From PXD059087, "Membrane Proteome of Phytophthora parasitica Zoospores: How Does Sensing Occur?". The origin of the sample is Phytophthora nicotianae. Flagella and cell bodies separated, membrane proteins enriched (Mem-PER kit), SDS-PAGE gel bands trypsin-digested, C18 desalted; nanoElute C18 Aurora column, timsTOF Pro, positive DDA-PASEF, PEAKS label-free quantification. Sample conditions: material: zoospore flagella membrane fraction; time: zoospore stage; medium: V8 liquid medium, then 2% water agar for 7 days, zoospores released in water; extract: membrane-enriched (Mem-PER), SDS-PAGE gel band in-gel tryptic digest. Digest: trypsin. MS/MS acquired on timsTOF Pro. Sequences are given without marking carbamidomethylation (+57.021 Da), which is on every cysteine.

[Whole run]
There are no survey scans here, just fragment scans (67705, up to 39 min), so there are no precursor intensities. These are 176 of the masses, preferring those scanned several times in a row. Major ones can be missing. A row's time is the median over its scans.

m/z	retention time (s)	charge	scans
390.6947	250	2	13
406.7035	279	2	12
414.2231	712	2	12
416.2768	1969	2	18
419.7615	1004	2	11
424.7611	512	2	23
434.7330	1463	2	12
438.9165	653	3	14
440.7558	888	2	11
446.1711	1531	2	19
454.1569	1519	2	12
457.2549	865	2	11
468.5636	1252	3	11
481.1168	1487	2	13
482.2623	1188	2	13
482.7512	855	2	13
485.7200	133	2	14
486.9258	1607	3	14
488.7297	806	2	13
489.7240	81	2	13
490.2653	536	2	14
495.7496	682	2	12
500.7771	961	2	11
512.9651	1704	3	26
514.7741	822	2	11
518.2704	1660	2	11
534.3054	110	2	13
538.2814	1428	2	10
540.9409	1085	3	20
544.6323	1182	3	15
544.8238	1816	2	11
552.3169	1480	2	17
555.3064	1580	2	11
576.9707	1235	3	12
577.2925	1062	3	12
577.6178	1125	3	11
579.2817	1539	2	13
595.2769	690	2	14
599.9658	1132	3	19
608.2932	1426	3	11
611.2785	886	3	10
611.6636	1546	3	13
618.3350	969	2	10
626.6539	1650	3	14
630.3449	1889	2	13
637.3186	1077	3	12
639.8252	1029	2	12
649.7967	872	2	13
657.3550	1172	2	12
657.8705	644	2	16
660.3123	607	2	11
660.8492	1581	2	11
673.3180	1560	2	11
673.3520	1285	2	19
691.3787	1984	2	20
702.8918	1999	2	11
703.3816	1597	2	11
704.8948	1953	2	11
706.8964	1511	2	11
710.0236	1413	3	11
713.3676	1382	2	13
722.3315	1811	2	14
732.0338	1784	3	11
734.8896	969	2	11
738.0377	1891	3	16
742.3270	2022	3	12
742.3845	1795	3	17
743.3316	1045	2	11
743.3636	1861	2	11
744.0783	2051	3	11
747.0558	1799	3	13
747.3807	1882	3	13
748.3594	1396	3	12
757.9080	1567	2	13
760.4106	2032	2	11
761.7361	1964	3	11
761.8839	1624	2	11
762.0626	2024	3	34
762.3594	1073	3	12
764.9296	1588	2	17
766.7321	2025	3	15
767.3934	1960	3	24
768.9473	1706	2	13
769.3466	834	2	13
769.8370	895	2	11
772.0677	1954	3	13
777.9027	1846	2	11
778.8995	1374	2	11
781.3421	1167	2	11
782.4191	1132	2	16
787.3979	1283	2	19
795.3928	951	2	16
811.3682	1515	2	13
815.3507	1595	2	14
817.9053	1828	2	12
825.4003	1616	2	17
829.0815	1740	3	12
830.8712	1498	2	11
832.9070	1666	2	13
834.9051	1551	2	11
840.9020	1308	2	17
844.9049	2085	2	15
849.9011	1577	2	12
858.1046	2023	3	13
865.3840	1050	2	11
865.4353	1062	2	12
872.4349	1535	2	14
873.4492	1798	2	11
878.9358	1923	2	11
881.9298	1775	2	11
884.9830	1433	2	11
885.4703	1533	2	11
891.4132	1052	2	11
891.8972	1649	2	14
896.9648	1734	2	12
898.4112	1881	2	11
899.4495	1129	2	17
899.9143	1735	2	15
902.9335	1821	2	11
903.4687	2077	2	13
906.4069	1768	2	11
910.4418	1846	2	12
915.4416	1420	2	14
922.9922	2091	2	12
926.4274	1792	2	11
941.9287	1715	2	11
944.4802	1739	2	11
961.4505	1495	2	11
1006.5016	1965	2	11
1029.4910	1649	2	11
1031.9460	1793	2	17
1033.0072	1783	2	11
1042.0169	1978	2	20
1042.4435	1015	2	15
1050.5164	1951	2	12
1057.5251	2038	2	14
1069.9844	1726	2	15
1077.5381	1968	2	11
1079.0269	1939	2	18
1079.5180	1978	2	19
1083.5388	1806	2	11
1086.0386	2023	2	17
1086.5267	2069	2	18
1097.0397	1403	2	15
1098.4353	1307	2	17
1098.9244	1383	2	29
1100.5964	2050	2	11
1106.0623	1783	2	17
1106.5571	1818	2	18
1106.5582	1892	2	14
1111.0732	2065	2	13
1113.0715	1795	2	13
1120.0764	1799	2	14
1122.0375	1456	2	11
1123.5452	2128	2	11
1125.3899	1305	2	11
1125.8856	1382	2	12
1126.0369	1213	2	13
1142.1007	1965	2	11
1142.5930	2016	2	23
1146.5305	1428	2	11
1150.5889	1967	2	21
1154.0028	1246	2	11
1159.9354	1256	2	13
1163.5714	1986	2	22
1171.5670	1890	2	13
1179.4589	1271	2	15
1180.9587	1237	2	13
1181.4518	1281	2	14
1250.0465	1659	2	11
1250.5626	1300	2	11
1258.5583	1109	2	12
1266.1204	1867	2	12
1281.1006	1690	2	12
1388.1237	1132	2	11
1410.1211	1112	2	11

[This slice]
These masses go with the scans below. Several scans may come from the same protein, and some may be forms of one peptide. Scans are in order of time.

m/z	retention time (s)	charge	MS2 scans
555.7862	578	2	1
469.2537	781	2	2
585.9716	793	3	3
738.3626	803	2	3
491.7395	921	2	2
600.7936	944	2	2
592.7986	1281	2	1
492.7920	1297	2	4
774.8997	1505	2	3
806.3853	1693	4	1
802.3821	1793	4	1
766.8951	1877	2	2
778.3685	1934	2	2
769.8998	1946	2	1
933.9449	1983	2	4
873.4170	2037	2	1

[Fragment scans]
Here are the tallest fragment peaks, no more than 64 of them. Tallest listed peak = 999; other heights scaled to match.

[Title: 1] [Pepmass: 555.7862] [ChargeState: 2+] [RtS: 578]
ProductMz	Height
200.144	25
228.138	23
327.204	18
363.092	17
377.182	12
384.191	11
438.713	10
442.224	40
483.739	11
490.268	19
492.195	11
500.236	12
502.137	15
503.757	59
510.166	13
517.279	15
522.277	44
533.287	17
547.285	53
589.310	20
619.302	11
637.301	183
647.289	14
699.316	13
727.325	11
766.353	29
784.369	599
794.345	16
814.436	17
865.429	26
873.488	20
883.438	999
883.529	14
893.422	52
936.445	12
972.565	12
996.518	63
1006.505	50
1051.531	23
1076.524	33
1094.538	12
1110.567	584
Marked peaks:
ion	m/z
b(2)	228.138
b(3)	327.204
y(7)^2+	442.224
int FDSC	510.166
y(4)	522.277
y(5)	637.301
y(6)-18	766.353
y(6)	784.369
y(7)-18	865.429
y(7)	883.438
y(8)	996.518
parent	1110.567
Putative peptide: NIVFDSCKK (confidence 0.95)

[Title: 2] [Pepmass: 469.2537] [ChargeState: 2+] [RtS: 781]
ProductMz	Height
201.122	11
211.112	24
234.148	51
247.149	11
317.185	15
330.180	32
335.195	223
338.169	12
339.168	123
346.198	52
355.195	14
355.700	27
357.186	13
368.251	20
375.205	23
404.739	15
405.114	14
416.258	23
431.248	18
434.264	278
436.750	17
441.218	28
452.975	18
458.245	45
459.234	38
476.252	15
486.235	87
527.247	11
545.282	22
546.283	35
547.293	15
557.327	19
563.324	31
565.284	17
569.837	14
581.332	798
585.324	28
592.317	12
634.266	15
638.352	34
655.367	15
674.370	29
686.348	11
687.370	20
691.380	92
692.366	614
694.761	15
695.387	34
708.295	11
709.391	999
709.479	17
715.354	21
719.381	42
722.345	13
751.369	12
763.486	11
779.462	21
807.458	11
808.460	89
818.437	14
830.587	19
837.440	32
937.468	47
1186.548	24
Marked peaks:
ion	m/z
a(2)	201.122
b(2)-18	211.112
y(2)	234.148
y(3)-18	317.185
y(3)	335.195
b(3)-18	339.168
y(6)-18^2+	346.198
y(6)^2+	355.195
int VQF	375.205
y(7)^2+	404.739
y(4)-18	416.258
y(4)	434.264
int QFVT	476.252
b(4)-18	486.235
y(5)-18	563.324
y(5)	581.332
b(6)-18	686.348
y(6)-18	691.380
y(6)-17	692.366
y(6)	709.391
y(7)	808.460
Putative peptide: EVQFVTSK (confidence 0.99)

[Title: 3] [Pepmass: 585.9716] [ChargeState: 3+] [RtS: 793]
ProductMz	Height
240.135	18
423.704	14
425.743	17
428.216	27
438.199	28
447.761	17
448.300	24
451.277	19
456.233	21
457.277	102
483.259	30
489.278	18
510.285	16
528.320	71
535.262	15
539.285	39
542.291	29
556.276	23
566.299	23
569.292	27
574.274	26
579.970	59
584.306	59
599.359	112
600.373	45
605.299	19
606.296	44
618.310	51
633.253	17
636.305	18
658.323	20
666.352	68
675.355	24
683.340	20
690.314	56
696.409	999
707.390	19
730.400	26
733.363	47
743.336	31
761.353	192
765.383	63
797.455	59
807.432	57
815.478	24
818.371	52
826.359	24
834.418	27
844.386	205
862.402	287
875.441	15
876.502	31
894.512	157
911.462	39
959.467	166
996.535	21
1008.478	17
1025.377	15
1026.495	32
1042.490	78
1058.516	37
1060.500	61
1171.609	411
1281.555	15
Marked peaks:
ion	m/z
int PAA	240.135
y(10)^2+	447.761
y(5)	457.277
y(11)-18^2+	489.278
y(6)	528.320
parent-18^3+	579.970
y(7)	599.359
b(12)-17^2+	606.296
y(14)-17^2+	618.310
y(15)-18^2+	666.352
y(15)^2+	675.355
b(6)	690.314
y(8)	696.409
y(16)-18^2+	730.400
b(7)-18	743.336
b(7)	761.353
y(9)	797.455
b(8)-18	844.386
b(8)	862.402
y(10)-18	876.502
y(10)	894.512
b(9)	959.467
b(10)-18	1042.490
b(10)	1060.500
Putative peptide: DYKPEGATPTPAAPAAAK (confidence 0.99)

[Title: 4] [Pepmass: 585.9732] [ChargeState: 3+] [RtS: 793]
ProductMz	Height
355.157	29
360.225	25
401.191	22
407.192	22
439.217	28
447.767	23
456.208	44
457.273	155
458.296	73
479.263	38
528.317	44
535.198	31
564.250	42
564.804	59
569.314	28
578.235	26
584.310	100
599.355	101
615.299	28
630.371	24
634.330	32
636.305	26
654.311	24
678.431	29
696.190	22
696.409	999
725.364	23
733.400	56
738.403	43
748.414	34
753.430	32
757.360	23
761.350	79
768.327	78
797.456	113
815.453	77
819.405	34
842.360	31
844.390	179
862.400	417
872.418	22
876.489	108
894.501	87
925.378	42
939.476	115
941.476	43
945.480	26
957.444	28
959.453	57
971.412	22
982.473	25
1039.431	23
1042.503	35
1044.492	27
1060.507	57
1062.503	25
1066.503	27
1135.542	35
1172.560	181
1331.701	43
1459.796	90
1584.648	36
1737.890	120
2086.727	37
Same precursor as scan 3 and at about the same time. The peaks in common include that scan's b(8), b(9), b(10), y(6), y(7), y(8), y(9) and y(10).
Marked peaks:
ion	m/z
y(4)	360.225
b(3)	407.192
int PEGAT	456.208
int PAAPAA	479.263
y(6)	528.317
y(7)	599.355
y(8)	696.409
b(15)-18^2+	725.364
b(7)	761.350
y(9)	797.456
b(8)-18	844.390
b(8)	862.400
y(10)	894.501
b(9)	959.453
b(10)	1060.507
y(15)-18	1331.701
y(16)-18	1459.796
Putative peptide: DYKPEGATPTPAAPAAAK (confidence 0.99)

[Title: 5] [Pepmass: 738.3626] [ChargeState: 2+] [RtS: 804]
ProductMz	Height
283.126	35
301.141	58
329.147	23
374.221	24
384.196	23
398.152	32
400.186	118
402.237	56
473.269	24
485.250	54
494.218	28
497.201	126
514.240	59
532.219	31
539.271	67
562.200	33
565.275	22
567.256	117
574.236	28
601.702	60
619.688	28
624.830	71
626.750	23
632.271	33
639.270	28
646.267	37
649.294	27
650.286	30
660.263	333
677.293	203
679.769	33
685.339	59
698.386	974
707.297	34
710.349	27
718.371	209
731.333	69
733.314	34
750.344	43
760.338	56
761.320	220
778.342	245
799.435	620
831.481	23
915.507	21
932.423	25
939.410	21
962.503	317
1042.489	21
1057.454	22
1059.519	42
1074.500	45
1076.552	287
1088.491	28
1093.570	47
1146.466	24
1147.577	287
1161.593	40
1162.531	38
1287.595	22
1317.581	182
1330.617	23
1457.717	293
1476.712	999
Marked peaks:
ion	m/z
b(4)	329.147
b(5)	400.186
y(4)	402.237
y(5)	473.269
b(6)-17	497.201
a(7)	649.294
b(7)-17	660.263
b(7)	677.293
y(8)	698.386
a(8)	750.344
b(8)-18	760.338
b(8)-17	761.320
b(8)	778.342
y(9)	799.435
b(10)	932.423
y(10)	962.503
b(12)-17	1057.454
y(11)-17	1059.519
b(12)	1074.500
y(11)	1076.552
y(12)	1147.577
Putative peptide: GGDVANYTPGAASPAK (confidence 0.99)

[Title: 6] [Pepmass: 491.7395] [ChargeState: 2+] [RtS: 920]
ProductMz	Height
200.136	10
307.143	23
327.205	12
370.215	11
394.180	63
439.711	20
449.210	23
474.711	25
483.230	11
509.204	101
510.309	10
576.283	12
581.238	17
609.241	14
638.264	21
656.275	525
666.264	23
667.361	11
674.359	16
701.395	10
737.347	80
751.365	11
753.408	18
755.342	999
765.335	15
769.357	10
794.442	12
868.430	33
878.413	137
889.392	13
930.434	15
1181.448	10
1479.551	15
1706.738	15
Against scan 1, this peptide measures about 128.09 Da lighter. Shared peaks include scan 1's b(3). Shifted by that mass: scan 1's y(4) to 394.180 (y(3) here), y(5) to 509.204 (y(4) here), y(6) to 656.275 (y(5) here), y(7) to 755.342 (y(6) here), y(8) to 868.430 (y(7) here).
Marked peaks:
ion	m/z
a(2)	200.136
y(2)	307.143
b(3)	327.205
y(3)	394.180
parent-17^2+	483.230
y(4)	509.204
y(5)-18	638.264
y(5)	656.275
y(6)-18	737.347
y(6)	755.342
y(7)	868.430
Putative peptide: NIVFDSCK (confidence 0.99)

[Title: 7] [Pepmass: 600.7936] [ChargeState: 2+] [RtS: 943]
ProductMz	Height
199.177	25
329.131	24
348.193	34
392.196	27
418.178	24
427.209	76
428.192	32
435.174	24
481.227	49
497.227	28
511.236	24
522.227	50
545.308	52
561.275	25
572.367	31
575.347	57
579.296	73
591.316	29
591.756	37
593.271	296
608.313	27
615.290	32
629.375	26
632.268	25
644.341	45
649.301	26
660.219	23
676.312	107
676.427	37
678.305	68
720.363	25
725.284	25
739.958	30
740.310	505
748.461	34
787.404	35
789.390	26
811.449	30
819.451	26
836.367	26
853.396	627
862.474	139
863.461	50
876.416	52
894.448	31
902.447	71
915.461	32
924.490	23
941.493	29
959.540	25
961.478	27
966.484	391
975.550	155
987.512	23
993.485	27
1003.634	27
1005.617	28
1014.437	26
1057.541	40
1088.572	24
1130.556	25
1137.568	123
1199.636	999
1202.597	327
Marked peaks:
ion	m/z
b(3)	348.193
y(3)-17	418.178
y(4)	522.227
y(5)	593.271
b(5)	608.313
y(6)-64	676.312
y(6)	740.310
y(7)-64	789.390
y(7)-17	836.367
y(7)	853.396
b(8)-18	876.416
b(8)	894.448
y(8)	966.484
Putative peptide: AYLLM[Oxidation]ASQCK (confidence 0.99)

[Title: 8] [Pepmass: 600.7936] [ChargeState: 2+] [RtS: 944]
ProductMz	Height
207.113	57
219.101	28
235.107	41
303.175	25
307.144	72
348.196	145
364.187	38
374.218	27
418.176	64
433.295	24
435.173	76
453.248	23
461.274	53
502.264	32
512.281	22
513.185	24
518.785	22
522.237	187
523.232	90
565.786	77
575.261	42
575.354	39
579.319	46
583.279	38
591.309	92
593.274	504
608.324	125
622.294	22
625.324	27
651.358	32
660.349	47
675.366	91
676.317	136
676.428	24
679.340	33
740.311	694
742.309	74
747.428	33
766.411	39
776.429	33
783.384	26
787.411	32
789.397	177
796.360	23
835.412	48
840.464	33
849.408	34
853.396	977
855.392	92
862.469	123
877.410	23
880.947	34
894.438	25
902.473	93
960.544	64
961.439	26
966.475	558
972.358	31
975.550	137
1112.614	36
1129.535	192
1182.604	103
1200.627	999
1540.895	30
Same precursor as scan 7 and at about the same time. Recurring here: scan 7's b(3), b(8), y(4), y(5), y(6), y(7) and y(8).
Marked peaks:
ion	m/z
a(2)	207.113
b(2)	235.107
y(2)	307.144
b(3)	348.196
y(3)-17	418.176
b(4)	461.274
y(4)	522.237
y(5)-18	575.261
y(5)	593.274
a(6)	651.358
b(6)	679.340
y(6)	740.311
y(7)-64	789.397
y(7)	853.396
b(8)-17	877.410
b(8)	894.438
y(8)-64	902.473
y(8)	966.475
y(9)	1129.535
Putative peptide: AYLLM[Oxidation]ASQCK (confidence 0.99)

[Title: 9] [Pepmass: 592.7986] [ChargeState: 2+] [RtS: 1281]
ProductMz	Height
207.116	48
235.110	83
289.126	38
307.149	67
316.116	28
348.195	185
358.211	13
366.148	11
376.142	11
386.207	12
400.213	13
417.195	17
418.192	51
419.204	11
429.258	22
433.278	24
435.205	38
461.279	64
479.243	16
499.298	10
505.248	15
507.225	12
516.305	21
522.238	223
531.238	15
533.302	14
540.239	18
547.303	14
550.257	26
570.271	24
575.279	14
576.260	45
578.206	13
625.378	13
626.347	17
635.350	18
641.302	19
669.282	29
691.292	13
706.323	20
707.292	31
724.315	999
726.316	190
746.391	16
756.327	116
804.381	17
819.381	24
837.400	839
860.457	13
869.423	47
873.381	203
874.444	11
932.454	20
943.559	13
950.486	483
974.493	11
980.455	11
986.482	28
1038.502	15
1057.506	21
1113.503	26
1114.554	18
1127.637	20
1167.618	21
Compared with scan 7, this peptide measures about 15.99 Da lighter. The peaks in common include scan 7's b(3) and y(4). Shifted by that mass: that scan's y(6) to 724.315, y(7) to 837.400, y(8) to 950.486.
Marked peaks:
ion	m/z
a(2)	207.116
b(2)	235.110
y(2)	307.149
b(3)	348.195
y(3)-18	417.195
y(7)^2+	419.204
int LLMA	429.258
y(3)	435.205
b(4)	461.279
y(4)	522.238
y(6)-17	707.292
y(6)	724.315
y(7)	837.400
y(8)	950.486
Putative peptide: AYLLMASQCK (confidence 0.99)

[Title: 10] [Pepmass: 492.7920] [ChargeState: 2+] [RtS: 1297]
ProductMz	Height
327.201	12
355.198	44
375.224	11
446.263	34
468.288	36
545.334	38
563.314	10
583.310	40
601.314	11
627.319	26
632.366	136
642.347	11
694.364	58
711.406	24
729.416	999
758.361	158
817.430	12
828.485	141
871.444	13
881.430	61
Marked peaks:
ion	m/z
int PSVA	355.198
y(3)	375.224
y(4)	446.263
y(5)	545.334
int PSVAID	583.310
y(6)	632.366
y(7)-18	711.406
y(7)	729.416
y(8)	828.485
Putative peptide: GVVPSVAIDK (confidence 0.99)

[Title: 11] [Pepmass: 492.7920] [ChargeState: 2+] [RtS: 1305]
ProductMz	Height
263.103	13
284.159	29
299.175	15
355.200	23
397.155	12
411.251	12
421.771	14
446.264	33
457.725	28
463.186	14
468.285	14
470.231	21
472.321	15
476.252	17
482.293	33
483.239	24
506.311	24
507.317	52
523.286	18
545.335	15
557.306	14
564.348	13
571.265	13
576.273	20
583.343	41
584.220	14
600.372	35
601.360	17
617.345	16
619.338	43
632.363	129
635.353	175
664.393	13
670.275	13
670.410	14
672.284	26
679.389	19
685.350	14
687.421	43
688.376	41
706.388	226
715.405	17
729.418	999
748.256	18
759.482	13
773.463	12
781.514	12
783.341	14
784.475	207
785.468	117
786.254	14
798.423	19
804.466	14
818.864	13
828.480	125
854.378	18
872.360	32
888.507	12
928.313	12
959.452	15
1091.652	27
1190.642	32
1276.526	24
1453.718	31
Same precursor as scan 10 and at about the same time. The peaks in common include that scan's y(4), y(5), y(6), y(7) and y(8).
Marked peaks:
ion	m/z
int PSVA	355.200
y(4)	446.264
int PSVAI	468.285
y(5)	545.335
y(6)	632.363
y(7)	729.418
y(8)	828.480
Putative peptide: GVVPSVAIDK (confidence 0.99)

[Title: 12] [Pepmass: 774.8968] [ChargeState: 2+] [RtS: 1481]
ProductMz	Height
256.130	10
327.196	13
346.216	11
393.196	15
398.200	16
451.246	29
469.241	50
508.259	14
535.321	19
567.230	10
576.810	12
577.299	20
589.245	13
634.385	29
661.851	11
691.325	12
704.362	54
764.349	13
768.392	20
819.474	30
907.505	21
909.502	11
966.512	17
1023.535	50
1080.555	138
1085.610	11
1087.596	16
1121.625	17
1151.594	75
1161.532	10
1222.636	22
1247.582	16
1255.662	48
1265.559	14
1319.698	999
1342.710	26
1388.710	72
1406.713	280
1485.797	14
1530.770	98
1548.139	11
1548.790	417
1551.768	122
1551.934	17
Marked peaks:
ion	m/z
int ASP	256.130
b(5)	398.200
b(6)	469.241
b(7)-18	508.259
y(5)	535.321
y(6)	634.385
y(8)	819.474
y(9)	966.512
y(10)	1023.535
y(11)	1080.555
y(12)-64	1087.596
y(12)	1151.594
b(13)	1161.532
y(13)	1222.636
y(14)	1319.698
y(15)-64	1342.710
y(15)-18	1388.710
y(15)	1406.713
parent	1548.790
Putative peptide: AASPAAGGM[Oxidation]ANVFAGIK (confidence 0.99)

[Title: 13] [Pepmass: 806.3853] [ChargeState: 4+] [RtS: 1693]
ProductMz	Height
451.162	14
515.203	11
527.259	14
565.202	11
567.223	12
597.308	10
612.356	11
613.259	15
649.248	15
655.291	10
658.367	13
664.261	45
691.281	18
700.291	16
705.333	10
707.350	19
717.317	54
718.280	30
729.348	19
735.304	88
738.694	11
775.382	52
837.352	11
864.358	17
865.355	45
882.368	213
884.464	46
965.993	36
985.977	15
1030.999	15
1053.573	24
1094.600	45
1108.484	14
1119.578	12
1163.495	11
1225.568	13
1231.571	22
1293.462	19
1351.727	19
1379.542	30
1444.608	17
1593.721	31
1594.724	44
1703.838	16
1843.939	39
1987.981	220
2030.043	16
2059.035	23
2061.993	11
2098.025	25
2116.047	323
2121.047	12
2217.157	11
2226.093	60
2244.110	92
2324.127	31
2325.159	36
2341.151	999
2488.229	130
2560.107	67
Marked peaks:
ion	m/z
b(5)	565.202
y(5)	658.367
b(6)	664.261
b(7)-17	718.280
b(7)	735.304
b(8)-18	864.358
b(8)-17	865.355
b(8)	882.368
y(7)	884.464
y(16)^2+	965.993
y(17)-17^2+	985.977
y(9)	1094.600
y(11)	1351.727
y(15)	1843.939
y(17)	1987.981
y(18)	2059.035
y(19)-18	2098.025
y(19)	2116.047
y(20)-18	2226.093
y(20)	2244.110
y(21)-17	2324.127
y(21)	2341.151
y(22)	2488.229
Putative peptide: SSEM[Oxidation]NVAFPQGAGSDDYVEKPIPEQFVHK (confidence 0.99)

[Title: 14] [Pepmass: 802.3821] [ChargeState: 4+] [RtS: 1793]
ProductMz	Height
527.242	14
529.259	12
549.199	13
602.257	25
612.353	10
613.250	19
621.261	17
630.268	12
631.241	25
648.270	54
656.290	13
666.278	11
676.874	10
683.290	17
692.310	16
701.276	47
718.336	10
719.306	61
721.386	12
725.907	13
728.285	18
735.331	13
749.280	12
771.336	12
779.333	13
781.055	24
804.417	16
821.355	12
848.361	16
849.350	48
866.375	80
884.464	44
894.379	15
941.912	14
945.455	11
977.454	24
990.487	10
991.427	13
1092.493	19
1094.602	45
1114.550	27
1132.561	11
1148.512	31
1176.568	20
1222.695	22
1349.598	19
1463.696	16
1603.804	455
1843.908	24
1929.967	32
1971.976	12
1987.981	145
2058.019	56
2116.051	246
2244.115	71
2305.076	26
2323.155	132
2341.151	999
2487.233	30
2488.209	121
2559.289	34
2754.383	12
Compared with scan 13, this peptide measures about 16.01 Da lighter. Recurring here: that scan's y(7), y(9), y(15), y(17), y(19), y(20), y(21) and y(22). Shifted by that mass: that scan's b(5) to 549.199, b(7) to 719.306, b(8) to 866.375.
Marked peaks:
ion	m/z
b(5)	549.199
b(6)-17	631.241
b(6)	648.270
b(7)	719.306
y(12)^2+	725.907
y(21)^3+	781.055
b(8)-18	848.361
b(8)-17	849.350
b(8)	866.375
y(7)	884.464
y(9)	1094.602
b(11)	1148.512
y(10)	1222.695
y(15)	1843.908
y(17)	1987.981
y(19)	2116.051
y(20)	2244.115
b(22)-18	2305.076
y(21)-18	2323.155
y(21)	2341.151
y(22)	2488.209
y(25)-18	2754.383
Putative peptide: SSEMNVAFPQGAGSDDYVEKPIPEQFVHK (confidence 0.90)

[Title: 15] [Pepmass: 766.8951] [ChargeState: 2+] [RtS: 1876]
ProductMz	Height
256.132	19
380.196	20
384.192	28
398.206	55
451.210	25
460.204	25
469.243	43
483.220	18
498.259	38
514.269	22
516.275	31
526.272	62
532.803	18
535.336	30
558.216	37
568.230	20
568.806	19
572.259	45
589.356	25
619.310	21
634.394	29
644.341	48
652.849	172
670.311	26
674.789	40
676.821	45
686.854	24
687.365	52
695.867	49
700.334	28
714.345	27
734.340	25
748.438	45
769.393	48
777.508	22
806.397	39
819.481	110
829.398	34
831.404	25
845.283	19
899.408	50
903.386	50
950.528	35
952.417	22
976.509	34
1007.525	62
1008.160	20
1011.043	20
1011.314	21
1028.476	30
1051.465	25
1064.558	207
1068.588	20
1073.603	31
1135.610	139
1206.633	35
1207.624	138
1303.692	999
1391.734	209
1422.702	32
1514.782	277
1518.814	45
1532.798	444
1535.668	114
Relative to scan 12, this peptide measures about 16.00 Da lighter. The peaks in common include scan 12's b(5), b(6), y(6) and y(8). Moved by the same mass: scan 12's y(9) to 950.528, y(10) to 1007.525, y(11) to 1064.558, y(12) to 1135.610, y(13) to 1206.633.
Marked peaks:
ion	m/z
int ASP	256.132
b(5)-18	380.196
b(5)	398.206
b(6)	469.243
b(7)	526.272
y(5)	535.336
y(6)	634.394
y(15)-18^2+	686.854
y(15)-17^2+	687.365
y(15)^2+	695.867
y(7)	748.438
y(8)	819.481
b(11)	899.408
y(9)	950.528
y(10)	1007.525
y(11)	1064.558
y(12)	1135.610
y(13)	1206.633
y(14)	1303.692
parent	1532.798
Putative peptide: AASPAAGGMANVFAGIK (confidence 0.99)

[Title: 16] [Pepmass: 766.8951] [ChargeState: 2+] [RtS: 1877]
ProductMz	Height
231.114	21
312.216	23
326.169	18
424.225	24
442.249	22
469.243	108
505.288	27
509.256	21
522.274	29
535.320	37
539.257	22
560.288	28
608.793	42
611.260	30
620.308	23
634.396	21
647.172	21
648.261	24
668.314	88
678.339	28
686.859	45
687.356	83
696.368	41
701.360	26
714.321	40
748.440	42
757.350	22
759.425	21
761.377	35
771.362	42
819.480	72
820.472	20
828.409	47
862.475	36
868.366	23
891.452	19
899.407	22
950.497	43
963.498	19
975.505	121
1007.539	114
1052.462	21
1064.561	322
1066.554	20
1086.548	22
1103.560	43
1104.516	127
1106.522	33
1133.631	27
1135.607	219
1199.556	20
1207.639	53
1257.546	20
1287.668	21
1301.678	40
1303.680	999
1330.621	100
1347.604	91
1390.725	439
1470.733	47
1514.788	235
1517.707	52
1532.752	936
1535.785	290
Same precursor as scan 15 and at about the same time. Recurring here: scan 15's b(11), y(6), y(7), y(8), y(10), y(11), y(12) and y(14).
Marked peaks:
ion	m/z
b(6)	469.243
y(5)	535.320
y(6)	634.396
y(15)-18^2+	686.859
y(15)-17^2+	687.356
b(9)	714.321
y(7)	748.440
y(8)	819.480
b(11)	899.407
y(10)	1007.539
y(11)	1064.561
y(12)	1135.607
b(14)-17	1199.556
y(14)	1303.680
y(15)	1390.725
Putative peptide: AASPAAGGMANVFAGIK (confidence 0.99)

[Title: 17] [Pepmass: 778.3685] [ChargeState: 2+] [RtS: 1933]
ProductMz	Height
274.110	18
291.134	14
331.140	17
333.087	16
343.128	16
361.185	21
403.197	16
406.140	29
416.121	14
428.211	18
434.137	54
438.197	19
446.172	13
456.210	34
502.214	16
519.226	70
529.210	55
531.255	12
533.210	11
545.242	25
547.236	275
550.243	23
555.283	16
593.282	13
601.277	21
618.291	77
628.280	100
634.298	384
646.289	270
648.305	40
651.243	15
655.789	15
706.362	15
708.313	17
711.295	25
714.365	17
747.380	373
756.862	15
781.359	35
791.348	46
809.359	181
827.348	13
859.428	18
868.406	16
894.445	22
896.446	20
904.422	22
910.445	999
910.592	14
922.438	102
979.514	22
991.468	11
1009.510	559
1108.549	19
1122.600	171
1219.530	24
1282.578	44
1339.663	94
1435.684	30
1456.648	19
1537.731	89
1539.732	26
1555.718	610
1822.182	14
Marked peaks:
ion	m/z
int DGC	333.087
y(3)	361.185
a(4)	406.140
b(4)-18	416.121
b(4)	434.137
int DGCL	446.172
b(5)-18	529.210
a(6)	618.291
b(6)-18	628.280
y(5)	634.298
b(6)	646.289
y(6)	747.380
a(7)	781.359
b(7)-18	791.348
b(7)	809.359
a(8)	894.445
b(8)-18	904.422
y(7)	910.445
b(8)	922.438
b(9)-18	991.468
y(8)	1009.510
y(9)	1122.600
y(11)	1339.663
Putative peptide: TDGCLVYISWEGR (confidence 0.99)

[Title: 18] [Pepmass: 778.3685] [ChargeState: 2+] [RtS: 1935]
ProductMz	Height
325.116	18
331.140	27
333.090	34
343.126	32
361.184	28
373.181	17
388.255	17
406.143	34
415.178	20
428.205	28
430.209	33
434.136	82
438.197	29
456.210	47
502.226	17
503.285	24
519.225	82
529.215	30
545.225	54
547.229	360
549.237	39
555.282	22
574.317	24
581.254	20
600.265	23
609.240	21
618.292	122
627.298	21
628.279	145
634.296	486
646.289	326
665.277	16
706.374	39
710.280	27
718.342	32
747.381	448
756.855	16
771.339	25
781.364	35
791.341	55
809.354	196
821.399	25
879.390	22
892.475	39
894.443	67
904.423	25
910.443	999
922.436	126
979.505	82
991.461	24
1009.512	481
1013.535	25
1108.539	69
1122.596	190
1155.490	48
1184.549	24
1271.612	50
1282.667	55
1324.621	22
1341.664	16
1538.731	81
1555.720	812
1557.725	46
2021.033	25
The same precursor as scan 17 and at about the same time. The peaks in common include scan 17's b(7), b(8), y(3), y(5), y(6), y(7), y(8) and y(9).
Marked peaks:
ion	m/z
int DGC	333.090
y(3)	361.184
a(4)	406.143
b(4)	434.136
a(6)	618.292
b(6)-18	628.279
y(5)	634.296
b(6)	646.289
y(6)	747.381
b(7)-18	791.341
b(7)	809.354
a(8)	894.443
b(8)-18	904.423
y(7)	910.443
b(8)	922.436
b(9)-18	991.461
y(8)	1009.512
y(9)	1122.596
parent	1555.720
Putative peptide: TDGCLVYISWEGR (confidence 0.99)

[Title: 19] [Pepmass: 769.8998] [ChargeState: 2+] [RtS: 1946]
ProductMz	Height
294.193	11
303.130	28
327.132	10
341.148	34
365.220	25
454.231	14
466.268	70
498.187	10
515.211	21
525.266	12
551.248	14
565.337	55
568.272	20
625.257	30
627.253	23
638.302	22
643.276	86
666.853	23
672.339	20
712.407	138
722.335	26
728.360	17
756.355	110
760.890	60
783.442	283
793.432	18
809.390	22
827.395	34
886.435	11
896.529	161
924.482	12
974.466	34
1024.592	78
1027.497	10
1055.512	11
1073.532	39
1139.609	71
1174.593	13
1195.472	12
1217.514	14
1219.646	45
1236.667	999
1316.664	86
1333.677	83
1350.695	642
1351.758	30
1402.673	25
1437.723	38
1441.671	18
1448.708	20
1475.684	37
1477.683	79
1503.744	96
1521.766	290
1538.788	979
Marked peaks:
ion	m/z
b(3)	303.130
int NPD	327.132
int PDQ	341.148
y(3)	365.220
int PDQI	454.231
y(4)	466.268
b(5)-17	498.187
b(5)	515.211
int PDQIA	525.266
y(5)	565.337
b(6)-18	625.257
b(6)	643.276
y(12)-18^2+	666.853
int PDQIAF	672.339
y(6)	712.407
a(7)	728.360
b(7)	756.355
parent-18^2+	760.890
y(7)	783.442
b(8)-18	809.390
b(8)	827.395
y(8)	896.529
b(9)	974.466
y(9)	1024.592
b(10)-18	1055.512
b(10)	1073.532
y(10)	1139.609
b(11)	1174.593
y(11)-17	1219.646
y(11)	1236.667
y(12)-17	1333.677
y(12)	1350.695
parent	1538.788
Putative peptide: TSNPDQIAFVTAFK (confidence 0.99)

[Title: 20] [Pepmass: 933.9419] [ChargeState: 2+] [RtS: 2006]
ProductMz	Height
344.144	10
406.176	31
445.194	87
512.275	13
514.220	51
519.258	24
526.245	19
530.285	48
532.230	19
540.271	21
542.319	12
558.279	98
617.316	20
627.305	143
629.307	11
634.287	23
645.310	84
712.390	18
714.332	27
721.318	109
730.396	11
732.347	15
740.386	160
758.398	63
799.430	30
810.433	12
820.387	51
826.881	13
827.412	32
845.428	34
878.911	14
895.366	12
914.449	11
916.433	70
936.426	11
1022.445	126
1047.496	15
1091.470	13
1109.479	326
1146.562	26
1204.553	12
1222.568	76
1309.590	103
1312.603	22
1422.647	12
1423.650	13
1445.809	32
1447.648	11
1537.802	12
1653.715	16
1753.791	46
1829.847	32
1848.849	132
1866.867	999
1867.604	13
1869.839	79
Marked peaks:
ion	m/z
int DDL	344.144
y(3)	406.176
b(4)	445.194
y(4)	519.258
a(5)	530.285
b(5)-18	540.271
b(5)	558.279
a(6)	617.316
b(6)-18	627.305
y(5)	634.287
b(6)	645.310
y(6)	721.318
a(7)	730.396
b(7)-18	740.386
b(7)	758.398
y(7)	820.387
y(15)^2+	826.881
b(8)-18	827.412
b(8)	845.428
b(9)-18	914.449
y(9)	1022.445
b(10)	1047.496
y(10)-18	1091.470
y(10)	1109.479
b(11)	1146.562
y(11)-18	1204.553
y(11)	1222.568
y(12)	1309.590
y(16)	1753.791
parent	1866.867
Putative peptide: ITDDLSISSDVSDLYSH (confidence 0.99)

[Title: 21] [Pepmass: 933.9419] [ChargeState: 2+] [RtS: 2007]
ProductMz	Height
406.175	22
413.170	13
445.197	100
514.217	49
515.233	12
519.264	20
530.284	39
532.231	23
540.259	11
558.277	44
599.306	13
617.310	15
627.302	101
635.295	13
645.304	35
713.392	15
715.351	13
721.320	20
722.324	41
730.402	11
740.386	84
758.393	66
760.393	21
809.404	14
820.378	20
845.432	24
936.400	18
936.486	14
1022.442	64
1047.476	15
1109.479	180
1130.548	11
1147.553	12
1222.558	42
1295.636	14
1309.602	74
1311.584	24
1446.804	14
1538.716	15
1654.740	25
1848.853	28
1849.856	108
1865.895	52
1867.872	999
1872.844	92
The same precursor as scan 20 and at about the same time. Shared peaks include that scan's y(3), y(4), y(6), y(7), y(9), y(10), y(11) and y(12).
Marked peaks:
ion	m/z
y(3)	406.175
b(4)	445.197
y(4)	519.264
a(5)	530.284
b(5)-18	540.259
b(5)	558.277
b(6)-18	627.302
b(6)	645.304
y(6)	721.320
a(7)	730.402
b(7)-18	740.386
b(7)	758.393
y(7)	820.378
b(8)	845.432
y(9)	1022.442
b(10)	1047.476
y(10)	1109.479
y(11)	1222.558
y(12)	1309.602
Putative peptide: ITDDLSISSDVSDLYSH (confidence 0.99)

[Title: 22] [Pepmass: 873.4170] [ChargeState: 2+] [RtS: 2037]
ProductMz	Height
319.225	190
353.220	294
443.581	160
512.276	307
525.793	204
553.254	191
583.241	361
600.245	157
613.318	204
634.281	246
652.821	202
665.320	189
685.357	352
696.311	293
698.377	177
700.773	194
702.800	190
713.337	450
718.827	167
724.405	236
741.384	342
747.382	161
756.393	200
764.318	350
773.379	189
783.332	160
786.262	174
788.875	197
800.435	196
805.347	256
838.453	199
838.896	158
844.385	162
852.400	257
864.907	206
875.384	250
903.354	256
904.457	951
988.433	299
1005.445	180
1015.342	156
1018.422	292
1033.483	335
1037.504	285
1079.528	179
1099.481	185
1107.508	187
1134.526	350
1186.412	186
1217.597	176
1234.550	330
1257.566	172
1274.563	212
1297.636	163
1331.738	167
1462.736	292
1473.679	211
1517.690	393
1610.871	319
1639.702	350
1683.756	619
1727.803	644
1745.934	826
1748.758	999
Marked peaks:
ion	m/z
y(5)	512.276
b(5)	600.245
y(6)	613.318
b(6)-17	696.311
b(6)	713.337
y(7)	741.384
parent-17^2+	864.907
y(8)	904.457
b(8)-17	988.433
b(8)	1005.445
y(9)	1033.483
b(10)	1234.550
b(11)-17	1274.563
b(13)	1517.690
Putative peptide: NGNWQIEYQTGPEPL (confidence 0.99)

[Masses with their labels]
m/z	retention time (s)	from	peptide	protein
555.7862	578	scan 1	NIVFDSCKK	Adenylyl cyclase-associated protein (A0A0W8CNK9)
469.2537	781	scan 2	EVQFVTSK	Adenylyl cyclase-associated protein (A0A0W8CNK9)
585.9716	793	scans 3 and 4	DYKPEGATPTPAAPAAAK	Adenylyl cyclase-associated protein (A0A0W8CNK9)
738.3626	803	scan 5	GGDVANYTPGAASPAK	Adenylyl cyclase-associated protein (A0A0W8CNK9)
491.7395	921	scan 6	NIVFDSCK	Adenylyl cyclase-associated protein (A0A0W8CNK9)
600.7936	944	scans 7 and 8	AYLLM[Oxidation]ASQCK	Adenylyl cyclase-associated protein (A0A0W8CNK9)
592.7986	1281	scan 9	AYLLMASQCK	Adenylyl cyclase-associated protein (A0A0W8CNK9)
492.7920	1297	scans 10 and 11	GVVPSVAIDK	Adenylyl cyclase-associated protein (A0A0W8CNK9)
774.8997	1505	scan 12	AASPAAGGM[Oxidation]ANVFAGIK	Adenylyl cyclase-associated protein (A0A0W8CNK9)
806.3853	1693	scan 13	SSEM[Oxidation]NVAFPQGAGSDDYVEKPIPEQFVHK	Adenylyl cyclase-associated protein (A0A0W8CNK9)
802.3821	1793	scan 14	SSEMNVAFPQGAGSDDYVEKPIPEQFVHK	Adenylyl cyclase-associated protein (A0A0W8CNK9)
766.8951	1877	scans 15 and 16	AASPAAGGMANVFAGIK	Adenylyl cyclase-associated protein (A0A0W8CNK9)
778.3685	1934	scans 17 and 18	TDGCLVYISWEGR	Adenylyl cyclase-associated protein (A0A0W8CNK9)
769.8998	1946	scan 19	TSNPDQIAFVTAFK	a variant or close relative of Adenylyl cyclase-associated protein (A0A0W8CNK9)
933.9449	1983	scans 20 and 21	ITDDLSISSDVSDLYSH	Adenylyl cyclase-associated protein (A0A0W8CNK9)
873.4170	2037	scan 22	NGNWQIEYQTGPEPL	Adenylyl cyclase-associated protein (A0A0W8CNK9)

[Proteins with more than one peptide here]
- Scans 1, 2, 3, 4, 5, 6, 7, 8, 9, 10, 11, 12, 13, 14, 15, 16, 17, 18, 19, 20, 21 and 22: 13 peptides of Adenylyl cyclase-associated protein (AM587_10001913, A0A0W8CNK9) or of its close relatives.